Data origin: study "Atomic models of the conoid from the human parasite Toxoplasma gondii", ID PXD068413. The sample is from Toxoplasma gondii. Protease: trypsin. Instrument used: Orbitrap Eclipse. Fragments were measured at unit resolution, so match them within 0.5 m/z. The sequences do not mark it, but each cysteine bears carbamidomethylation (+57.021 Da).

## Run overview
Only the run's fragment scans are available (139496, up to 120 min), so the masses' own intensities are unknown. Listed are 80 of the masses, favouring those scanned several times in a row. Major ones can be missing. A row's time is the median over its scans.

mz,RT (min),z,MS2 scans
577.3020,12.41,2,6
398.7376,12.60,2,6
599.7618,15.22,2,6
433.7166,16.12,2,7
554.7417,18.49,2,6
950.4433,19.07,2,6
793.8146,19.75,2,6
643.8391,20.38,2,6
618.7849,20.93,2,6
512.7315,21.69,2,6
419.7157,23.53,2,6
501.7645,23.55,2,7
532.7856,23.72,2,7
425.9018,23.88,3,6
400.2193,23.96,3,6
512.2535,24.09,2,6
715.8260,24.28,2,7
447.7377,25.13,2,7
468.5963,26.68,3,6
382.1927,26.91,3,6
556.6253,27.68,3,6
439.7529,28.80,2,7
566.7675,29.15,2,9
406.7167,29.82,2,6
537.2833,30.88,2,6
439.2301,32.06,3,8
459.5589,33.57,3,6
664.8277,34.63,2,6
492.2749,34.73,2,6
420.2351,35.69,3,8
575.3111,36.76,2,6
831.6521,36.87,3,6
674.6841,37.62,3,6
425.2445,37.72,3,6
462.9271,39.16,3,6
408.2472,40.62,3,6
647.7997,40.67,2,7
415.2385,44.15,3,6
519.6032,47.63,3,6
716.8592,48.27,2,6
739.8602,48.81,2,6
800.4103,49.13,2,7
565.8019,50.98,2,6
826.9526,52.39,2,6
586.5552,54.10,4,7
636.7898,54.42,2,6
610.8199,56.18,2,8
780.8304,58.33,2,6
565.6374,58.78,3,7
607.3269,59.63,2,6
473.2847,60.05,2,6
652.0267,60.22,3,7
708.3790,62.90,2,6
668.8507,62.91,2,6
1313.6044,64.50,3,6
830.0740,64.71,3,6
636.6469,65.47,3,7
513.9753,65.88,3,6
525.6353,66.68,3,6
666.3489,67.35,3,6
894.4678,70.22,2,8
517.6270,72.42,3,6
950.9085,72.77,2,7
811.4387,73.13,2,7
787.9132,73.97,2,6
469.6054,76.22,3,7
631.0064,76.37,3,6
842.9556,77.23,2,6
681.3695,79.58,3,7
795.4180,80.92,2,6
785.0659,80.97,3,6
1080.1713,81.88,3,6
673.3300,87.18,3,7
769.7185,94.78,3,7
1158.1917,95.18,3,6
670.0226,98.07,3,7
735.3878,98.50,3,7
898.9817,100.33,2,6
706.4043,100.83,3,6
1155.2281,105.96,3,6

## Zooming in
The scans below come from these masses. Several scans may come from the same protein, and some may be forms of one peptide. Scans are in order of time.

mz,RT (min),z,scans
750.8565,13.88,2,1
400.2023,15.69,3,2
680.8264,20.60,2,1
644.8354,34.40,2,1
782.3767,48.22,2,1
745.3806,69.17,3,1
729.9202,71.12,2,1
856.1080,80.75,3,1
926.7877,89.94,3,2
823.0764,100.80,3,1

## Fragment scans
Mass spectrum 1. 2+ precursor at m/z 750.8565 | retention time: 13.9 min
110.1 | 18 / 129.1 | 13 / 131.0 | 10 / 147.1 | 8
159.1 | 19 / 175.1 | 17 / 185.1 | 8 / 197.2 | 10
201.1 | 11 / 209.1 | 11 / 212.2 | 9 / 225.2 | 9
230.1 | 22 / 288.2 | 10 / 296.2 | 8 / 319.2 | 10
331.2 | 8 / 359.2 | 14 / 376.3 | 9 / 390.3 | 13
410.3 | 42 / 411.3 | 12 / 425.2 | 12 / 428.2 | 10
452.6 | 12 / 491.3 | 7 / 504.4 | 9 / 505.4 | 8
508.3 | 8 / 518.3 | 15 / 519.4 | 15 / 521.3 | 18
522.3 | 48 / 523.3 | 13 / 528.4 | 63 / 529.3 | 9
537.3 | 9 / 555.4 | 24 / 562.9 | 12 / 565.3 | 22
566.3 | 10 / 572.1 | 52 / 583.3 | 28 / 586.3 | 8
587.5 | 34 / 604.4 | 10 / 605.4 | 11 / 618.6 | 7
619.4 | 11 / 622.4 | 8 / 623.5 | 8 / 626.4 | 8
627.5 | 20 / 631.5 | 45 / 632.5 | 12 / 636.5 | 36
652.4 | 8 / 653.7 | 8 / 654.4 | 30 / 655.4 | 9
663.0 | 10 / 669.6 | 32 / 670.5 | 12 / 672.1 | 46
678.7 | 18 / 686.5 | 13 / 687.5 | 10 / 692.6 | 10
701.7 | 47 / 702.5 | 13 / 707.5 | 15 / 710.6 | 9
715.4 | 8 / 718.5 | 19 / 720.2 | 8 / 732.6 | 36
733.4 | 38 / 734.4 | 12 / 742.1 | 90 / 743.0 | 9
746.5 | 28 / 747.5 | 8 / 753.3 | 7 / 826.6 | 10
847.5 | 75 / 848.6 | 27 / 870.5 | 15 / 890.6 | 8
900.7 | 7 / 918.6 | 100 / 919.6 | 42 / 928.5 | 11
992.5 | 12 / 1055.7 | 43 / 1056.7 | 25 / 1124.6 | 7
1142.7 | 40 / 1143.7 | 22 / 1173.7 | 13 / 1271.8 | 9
Fragment ions: {"y1": 175.1, "y3": 319.2, "y4": 390.3, "y5": 518.3, "y6": 631.5, "y7": 746.5, "y8": 847.5, "y9": 918.6, "y10": 1055.7, "y10^2": 528.4, "y11": 1142.7, "y11^2": 572.1, "y12": 1271.8, "y13^2": 672.1, "y14^2": 707.5, "b2": 159.1, "b3": 230.1, "b4": 359.2, "b6": 583.3, "b7": 654.4, "b9": 870.5, "y9-18": 900.7, "y11-18": 1124.6, "b3-18": 212.2, "b5-18": 428.2, "b6-18": 565.3, "a4": 331.2, "a6": 555.4, "y12^2 or b7-18": 636.5, "p-18^2": 742.1, "immonium H": 110.1, "b6-18 M+1": 566.3, "y6 M+1": 632.5, "b7 M+1": 655.4, "y7 M+1": 747.5, "y8 M+1": 848.6, "y9 M+1": 919.6, "y10 M+1": 1056.7, "y11 M+1": 1143.7}
Top candidate: SAAESHATDLQASGR
Certainty: 0.99

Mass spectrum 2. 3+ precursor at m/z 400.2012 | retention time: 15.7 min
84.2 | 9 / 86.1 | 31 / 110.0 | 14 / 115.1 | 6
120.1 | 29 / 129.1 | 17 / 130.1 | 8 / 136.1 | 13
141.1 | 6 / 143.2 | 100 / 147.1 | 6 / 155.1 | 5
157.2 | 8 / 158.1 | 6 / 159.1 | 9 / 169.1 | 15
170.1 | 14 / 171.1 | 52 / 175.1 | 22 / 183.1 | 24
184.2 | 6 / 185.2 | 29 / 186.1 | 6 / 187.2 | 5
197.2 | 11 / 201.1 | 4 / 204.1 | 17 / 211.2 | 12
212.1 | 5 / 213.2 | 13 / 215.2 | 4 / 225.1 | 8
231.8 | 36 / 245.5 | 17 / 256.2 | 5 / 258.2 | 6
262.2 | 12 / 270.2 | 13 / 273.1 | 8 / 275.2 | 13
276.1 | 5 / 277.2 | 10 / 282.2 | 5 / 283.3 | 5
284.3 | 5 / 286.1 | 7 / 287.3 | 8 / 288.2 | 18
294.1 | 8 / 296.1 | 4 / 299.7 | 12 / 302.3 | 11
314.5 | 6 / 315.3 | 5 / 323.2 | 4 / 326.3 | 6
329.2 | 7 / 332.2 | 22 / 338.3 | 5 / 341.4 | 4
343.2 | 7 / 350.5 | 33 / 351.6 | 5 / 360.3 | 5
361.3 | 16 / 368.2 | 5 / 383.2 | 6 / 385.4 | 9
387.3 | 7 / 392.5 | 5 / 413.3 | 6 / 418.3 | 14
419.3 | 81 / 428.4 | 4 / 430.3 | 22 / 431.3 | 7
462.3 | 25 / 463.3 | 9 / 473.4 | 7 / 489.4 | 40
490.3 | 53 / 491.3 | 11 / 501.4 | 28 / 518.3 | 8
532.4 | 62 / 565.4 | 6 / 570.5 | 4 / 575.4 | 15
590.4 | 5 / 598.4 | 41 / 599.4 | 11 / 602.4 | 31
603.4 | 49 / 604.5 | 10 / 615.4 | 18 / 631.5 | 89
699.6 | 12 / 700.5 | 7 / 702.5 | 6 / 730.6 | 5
Fragment ions: nothing assigned
Top candidate: unassigned

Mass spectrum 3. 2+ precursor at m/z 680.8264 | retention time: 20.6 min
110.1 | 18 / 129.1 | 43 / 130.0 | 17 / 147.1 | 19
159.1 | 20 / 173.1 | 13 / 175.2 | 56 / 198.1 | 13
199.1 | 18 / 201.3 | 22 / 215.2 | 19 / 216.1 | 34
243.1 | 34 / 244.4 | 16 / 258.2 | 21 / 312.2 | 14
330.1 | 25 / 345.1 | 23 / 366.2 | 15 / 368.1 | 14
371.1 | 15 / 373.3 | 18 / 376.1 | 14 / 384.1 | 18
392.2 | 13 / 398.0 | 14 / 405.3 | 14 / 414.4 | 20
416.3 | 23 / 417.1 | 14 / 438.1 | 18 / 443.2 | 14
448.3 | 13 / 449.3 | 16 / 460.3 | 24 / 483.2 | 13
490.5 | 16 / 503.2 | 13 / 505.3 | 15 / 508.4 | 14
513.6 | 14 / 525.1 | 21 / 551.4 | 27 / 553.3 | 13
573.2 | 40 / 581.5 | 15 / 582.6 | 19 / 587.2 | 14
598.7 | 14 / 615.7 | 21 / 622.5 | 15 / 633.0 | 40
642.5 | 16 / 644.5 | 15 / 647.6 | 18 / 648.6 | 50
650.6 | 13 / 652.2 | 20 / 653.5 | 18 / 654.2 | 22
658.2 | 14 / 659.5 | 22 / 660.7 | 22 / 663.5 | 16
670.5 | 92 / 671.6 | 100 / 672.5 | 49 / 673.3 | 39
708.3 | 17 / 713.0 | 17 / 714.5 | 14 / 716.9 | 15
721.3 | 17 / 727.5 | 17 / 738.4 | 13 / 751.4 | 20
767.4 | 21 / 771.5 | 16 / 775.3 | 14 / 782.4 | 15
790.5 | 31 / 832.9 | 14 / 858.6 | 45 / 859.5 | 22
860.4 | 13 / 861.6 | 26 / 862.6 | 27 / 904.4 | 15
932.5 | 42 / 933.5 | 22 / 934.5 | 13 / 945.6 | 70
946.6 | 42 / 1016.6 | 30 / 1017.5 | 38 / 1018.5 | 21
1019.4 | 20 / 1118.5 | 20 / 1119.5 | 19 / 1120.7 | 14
Fragment ions: {"y1": 175.2, "y8": 790.5, "y9": 861.6, "y10": 932.5, "y12": 1118.5, "b2": 243.1, "b3": 330.1, "b3-18": 312.2, "b5-17": 483.2, "b6-18": 553.3, "a2": 215.2, "p-18^2": 671.6, "y10 M+1": 933.5}
Top candidate: QNSVAASAAGDVDR
Certainty: 0.45

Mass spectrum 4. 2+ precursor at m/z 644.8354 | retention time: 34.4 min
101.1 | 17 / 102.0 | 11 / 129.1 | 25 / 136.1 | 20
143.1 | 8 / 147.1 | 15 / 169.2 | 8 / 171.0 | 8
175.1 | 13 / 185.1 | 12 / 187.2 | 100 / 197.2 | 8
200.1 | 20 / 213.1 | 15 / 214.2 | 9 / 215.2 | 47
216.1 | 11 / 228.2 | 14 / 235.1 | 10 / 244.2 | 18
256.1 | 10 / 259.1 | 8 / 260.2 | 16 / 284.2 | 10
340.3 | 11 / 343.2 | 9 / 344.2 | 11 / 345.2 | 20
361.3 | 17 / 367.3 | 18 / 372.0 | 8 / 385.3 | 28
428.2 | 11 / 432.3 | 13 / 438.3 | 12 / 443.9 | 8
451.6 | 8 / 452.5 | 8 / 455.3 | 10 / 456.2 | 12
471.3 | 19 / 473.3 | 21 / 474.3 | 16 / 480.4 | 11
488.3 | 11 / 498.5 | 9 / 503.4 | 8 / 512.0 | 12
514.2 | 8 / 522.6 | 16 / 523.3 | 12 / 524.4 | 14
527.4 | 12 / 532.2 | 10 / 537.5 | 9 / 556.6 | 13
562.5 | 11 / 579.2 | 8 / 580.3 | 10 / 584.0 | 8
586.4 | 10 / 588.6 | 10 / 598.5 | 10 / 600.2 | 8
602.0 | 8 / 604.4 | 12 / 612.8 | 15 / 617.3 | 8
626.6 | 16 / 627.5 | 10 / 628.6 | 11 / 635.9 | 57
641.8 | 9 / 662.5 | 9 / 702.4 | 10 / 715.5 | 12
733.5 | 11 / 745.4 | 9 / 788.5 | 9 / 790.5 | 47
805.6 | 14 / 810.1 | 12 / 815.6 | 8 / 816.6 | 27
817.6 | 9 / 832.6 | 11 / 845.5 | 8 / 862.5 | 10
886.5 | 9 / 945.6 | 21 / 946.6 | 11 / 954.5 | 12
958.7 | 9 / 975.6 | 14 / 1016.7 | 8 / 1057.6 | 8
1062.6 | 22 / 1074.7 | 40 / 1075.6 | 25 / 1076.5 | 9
Fragment ions: {"y1": 147.1, "y2": 244.2, "y3": 345.2, "y5": 586.4, "y6": 715.5, "y8": 945.6, "y9": 1074.7, "b2": 215.2, "b3": 344.2, "y1-18": 129.1, "b2-18": 197.2, "a2": 187.2, "b4-18 or y4-18": 455.3, "b4 or y4": 473.3, "y7 or b7": 816.6, "p-18^2": 635.9, "y8 M+1": 946.6, "y9 M+1": 1075.6}
Top candidate: TLEETEIQTPK
Certainty: 0.99

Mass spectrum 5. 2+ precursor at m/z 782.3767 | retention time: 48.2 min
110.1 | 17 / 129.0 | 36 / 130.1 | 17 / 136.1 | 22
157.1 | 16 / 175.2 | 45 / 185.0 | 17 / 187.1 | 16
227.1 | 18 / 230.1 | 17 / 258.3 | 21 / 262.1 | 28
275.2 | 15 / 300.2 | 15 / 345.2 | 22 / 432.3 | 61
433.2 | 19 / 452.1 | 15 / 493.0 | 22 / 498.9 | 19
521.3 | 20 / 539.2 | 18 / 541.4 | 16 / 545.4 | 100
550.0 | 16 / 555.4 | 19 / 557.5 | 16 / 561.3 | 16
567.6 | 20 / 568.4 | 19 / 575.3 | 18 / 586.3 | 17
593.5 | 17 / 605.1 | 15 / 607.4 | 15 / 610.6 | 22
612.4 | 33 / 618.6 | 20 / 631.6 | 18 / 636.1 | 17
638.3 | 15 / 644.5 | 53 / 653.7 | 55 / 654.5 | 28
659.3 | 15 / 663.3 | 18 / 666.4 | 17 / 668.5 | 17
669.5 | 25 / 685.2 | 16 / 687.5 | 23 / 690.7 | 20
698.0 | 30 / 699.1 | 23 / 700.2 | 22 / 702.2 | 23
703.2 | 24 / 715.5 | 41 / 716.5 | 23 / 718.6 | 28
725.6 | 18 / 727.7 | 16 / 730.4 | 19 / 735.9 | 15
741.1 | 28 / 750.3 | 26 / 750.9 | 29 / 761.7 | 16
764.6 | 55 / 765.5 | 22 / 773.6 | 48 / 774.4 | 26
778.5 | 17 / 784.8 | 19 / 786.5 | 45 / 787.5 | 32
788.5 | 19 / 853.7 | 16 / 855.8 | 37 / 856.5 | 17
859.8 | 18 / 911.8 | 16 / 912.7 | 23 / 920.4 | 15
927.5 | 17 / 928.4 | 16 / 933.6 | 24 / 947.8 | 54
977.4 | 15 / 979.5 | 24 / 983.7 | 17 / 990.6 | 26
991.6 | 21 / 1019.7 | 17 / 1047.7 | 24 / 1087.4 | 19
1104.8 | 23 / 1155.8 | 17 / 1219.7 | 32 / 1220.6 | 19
Fragment ions: {"y1": 175.2, "y2": 262.1, "y4": 432.3, "y5": 545.4, "y6": 644.5, "y7": 715.5, "y8": 786.5, "y9": 933.6, "y10": 990.6, "y11": 1047.7, "y12": 1104.8, "y13": 1219.7, "y13^2": 610.6, "y14^2": 653.7, "y15^2": 718.6, "b2": 129.0, "b3": 258.3, "b4": 345.2, "b11": 920.4, "a3": 230.1, "p-18^2": 773.6, "y4 M+1": 433.2, "y7 M+1": 716.5, "y13 M+1": 1220.6}
Top candidate: AGESN[+0.9840]GGGM[+15.9949]AAVLGLSR
Certainty: 0.99

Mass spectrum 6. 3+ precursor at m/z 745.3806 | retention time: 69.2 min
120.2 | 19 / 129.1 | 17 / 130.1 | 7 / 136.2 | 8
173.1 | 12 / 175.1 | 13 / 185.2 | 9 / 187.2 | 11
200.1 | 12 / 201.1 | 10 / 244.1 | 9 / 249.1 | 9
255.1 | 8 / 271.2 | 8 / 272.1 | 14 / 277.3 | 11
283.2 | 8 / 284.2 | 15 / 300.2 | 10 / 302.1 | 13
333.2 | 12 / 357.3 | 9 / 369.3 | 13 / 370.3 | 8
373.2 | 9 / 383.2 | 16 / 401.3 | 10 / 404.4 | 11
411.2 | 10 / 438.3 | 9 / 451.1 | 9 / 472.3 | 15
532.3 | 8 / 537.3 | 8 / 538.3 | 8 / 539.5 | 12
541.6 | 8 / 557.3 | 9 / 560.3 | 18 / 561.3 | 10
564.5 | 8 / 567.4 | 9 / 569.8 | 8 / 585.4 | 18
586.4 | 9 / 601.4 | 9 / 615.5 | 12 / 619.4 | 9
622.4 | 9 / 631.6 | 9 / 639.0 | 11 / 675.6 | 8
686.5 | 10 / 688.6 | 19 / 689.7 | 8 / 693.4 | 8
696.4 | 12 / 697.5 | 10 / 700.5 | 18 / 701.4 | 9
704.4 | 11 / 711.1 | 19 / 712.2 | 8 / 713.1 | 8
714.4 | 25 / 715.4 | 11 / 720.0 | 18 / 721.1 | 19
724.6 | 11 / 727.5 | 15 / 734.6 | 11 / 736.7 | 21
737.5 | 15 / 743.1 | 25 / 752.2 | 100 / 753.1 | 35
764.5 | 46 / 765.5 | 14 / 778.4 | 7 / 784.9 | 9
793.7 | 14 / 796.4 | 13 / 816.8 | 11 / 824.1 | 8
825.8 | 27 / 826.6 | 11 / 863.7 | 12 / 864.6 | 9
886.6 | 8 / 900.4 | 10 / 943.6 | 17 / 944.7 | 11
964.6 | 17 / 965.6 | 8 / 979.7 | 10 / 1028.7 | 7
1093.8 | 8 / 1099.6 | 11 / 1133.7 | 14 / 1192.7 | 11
Fragment ions: {"y1": 175.1, "y3": 333.2, "y4": 404.4, "y6": 560.3, "y10": 964.6, "y16^2": 752.2, "b3": 302.1, "b4": 401.3, "b5": 472.3, "b6": 585.4, "b9": 886.6, "b14^2": 686.5, "b7-18": 714.4, "a7": 704.4, "y8 or b16^2": 764.5, "immonium F": 120.2, "b6 M+1": 586.4, "b7-18 M+1": 715.4, "y10 M+1": 965.6}
Top candidate: AETVALFPGQGAQTVGM[+15.9949]GVASAR
Certainty: 0.99

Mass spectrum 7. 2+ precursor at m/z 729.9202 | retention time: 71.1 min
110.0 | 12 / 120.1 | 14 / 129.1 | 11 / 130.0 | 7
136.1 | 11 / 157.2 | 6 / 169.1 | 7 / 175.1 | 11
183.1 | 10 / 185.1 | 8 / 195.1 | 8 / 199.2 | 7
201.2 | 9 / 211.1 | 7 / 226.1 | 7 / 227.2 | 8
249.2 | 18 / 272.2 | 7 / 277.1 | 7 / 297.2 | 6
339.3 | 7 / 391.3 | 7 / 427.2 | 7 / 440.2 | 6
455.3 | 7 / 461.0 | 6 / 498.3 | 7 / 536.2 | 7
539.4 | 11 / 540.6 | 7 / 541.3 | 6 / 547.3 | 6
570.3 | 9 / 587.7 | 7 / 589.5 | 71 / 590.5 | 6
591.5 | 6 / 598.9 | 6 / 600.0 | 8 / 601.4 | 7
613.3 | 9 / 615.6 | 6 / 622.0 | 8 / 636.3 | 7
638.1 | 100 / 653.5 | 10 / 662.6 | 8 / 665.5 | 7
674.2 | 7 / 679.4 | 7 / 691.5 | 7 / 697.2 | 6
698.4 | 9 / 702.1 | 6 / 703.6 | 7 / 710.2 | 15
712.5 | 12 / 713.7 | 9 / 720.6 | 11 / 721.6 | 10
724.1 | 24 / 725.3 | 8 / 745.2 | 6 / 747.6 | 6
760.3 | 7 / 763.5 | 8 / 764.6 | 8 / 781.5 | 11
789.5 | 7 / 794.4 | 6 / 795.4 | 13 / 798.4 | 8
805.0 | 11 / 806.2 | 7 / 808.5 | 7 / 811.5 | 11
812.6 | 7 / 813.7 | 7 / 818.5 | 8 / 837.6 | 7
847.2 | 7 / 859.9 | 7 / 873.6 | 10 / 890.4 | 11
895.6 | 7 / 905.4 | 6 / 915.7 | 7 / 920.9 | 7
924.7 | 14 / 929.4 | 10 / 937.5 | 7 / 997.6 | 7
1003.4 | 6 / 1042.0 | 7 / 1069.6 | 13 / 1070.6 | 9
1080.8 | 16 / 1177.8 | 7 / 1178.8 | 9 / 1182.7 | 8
Fragment ions: {"y1": 175.1, "y2": 272.2, "y5": 613.3, "y6": 712.5, "y7": 811.5, "y10": 1080.8, "y11": 1177.8, "y11^2": 589.5, "y12^2": 638.1, "b2": 185.1, "b8": 747.6, "y7 M+1": 812.6}
Top candidate: LAPPPGDVVVELPR
Certainty: 0.85

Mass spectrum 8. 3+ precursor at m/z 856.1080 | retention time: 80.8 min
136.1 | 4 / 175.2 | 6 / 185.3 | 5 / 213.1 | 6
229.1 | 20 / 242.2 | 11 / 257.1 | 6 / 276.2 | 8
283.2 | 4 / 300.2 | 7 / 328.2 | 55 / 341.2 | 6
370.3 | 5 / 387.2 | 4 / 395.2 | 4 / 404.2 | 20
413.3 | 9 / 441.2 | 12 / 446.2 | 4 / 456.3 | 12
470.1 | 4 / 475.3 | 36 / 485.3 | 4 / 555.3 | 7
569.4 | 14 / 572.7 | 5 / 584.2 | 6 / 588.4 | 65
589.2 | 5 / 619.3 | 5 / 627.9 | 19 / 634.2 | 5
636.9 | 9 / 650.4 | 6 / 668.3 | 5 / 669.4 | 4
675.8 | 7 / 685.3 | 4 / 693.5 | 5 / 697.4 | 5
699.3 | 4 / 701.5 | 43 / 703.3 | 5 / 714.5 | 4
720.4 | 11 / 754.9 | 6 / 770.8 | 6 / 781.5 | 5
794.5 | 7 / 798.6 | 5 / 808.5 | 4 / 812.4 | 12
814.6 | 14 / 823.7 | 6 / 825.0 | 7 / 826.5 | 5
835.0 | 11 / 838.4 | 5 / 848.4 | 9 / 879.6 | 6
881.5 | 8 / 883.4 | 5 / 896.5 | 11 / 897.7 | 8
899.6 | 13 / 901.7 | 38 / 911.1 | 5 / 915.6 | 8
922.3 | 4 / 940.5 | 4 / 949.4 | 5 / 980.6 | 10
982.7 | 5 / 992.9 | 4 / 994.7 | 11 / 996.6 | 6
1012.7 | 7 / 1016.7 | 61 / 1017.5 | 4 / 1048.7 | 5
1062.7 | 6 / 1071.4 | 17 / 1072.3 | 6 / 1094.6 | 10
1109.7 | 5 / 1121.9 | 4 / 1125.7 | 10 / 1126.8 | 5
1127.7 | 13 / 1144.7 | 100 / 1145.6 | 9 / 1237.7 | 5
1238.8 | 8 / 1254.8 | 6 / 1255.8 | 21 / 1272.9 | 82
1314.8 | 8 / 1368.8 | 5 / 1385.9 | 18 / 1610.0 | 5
Fragment ions: nothing assigned
Top candidate: unassigned

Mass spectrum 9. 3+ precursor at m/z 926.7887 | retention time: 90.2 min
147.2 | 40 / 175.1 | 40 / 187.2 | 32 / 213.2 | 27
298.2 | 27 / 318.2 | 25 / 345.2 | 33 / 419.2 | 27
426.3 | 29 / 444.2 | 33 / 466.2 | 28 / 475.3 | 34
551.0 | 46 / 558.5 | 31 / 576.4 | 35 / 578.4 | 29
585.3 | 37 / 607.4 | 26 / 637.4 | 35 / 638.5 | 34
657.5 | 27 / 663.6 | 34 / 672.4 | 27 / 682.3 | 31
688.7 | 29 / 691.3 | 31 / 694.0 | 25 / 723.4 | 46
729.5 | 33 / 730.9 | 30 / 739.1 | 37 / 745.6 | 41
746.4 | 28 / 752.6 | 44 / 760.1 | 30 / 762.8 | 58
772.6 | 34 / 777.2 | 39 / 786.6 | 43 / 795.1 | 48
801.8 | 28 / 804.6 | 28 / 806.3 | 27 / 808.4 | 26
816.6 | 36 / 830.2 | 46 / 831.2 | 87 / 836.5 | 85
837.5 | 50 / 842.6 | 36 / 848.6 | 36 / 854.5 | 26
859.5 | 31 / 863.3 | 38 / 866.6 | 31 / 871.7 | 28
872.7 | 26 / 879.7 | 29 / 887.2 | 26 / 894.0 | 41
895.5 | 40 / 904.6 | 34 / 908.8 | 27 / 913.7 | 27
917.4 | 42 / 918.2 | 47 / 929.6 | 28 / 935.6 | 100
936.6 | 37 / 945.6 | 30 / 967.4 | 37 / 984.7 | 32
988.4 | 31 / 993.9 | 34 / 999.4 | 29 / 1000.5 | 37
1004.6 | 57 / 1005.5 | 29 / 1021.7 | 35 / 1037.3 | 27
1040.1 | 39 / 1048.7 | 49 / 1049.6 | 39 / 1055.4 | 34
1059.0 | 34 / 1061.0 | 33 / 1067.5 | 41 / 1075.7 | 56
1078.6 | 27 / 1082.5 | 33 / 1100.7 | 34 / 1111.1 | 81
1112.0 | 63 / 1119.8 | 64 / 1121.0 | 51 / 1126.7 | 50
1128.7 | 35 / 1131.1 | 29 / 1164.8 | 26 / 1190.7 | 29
Fragment ions: nothing assigned
Top candidate: no peptide assigned

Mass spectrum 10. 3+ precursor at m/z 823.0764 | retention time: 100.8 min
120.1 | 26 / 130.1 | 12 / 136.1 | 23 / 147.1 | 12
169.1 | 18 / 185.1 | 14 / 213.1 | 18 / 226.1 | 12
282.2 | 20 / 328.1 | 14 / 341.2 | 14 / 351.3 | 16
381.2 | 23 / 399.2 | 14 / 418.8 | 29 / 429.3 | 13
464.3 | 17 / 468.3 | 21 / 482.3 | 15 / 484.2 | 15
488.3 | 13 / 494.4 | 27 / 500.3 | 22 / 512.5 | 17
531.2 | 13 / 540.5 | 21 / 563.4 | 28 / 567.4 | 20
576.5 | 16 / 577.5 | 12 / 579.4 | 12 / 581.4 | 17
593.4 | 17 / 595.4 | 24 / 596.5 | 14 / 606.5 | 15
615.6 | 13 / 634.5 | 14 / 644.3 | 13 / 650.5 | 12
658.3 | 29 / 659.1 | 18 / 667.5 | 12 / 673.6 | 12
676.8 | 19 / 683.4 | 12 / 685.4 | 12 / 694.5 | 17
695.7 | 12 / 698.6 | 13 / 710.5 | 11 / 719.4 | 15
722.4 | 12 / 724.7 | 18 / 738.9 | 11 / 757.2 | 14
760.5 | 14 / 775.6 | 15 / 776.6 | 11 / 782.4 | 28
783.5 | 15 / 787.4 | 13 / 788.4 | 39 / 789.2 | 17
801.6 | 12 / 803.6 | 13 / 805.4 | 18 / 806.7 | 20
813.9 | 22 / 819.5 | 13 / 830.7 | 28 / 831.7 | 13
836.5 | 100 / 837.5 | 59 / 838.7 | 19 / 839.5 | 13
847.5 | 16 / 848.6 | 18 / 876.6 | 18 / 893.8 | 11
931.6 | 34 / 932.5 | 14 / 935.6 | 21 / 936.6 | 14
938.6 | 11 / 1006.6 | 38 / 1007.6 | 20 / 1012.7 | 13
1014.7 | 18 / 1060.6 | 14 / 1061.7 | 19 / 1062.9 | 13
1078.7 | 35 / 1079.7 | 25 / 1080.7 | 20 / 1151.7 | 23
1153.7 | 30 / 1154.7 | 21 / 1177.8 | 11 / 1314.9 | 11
Fragment ions: {"y6": 836.5, "y7": 935.6, "y8": 1006.6, "y9": 1153.7, "b2": 169.1, "b4": 381.2, "b5": 494.4, "b6": 595.4, "b9": 876.6, "b10^2": 512.5, "b11": 1151.7, "y6-17": 819.5, "a9": 848.6, "y4 or b11^2": 576.5, "y5-17 or b13-18^2": 722.4, "immonium F": 120.1, "immonium Y": 136.1, "y6 M+1": 837.5, "y7 M+1": 936.6, "y8 M+1": 1007.6, "y9 M+1": 1154.7}
Top candidate: APPDLTPLAM[+15.9949]QYFAVPYSQWR
Certainty: 0.99

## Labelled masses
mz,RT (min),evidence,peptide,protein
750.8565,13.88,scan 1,SAAESHATDLQASGR,"Peptidase, M50 family protein (A0A7J6K9S1)"
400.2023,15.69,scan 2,unlabelled,-
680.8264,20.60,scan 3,QNSVAASAAGDVDR (only a guess),"Glutamic acid-rich protein (S8GGS7), if the peptide is right"
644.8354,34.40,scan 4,TLEETEIQTPK,Acyl transferase domain-containing protein (S8EUJ1)
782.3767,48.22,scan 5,AGESN[+0.9840]GGGM[+15.9949]AAVLGLSR,Acyl transferase domain-containing protein (S8EUJ1)
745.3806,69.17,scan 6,AETVALFPGQGAQTVGM[+15.9949]GVASAR,Acyl transferase domain-containing protein (S8EUJ1)
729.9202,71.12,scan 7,LAPPPGDVVVELPR,Glutamic acid-rich protein (S8GGS7)
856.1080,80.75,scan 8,unlabelled,-
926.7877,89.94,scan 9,unlabelled,-
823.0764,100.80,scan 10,APPDLTPLAM[+15.9949]QYFAVPYSQWR,"Peptidase, M50 family protein (A0A7J6K9S1)"

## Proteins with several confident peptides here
- Scans 1 and 10: 2 peptides of Peptidase, M50 family protein (TGRH88_011650, A0A7J6K9S1). These scans cover residues 28-42 and 330-350 of its 378 residues.
- Scans 4, 5 and 6: 3 peptides of Acyl transferase domain-containing protein (TGME49_225990, S8EUJ1). These scans cover residues 177-199, 305-321 and 419-429 of its 502 residues.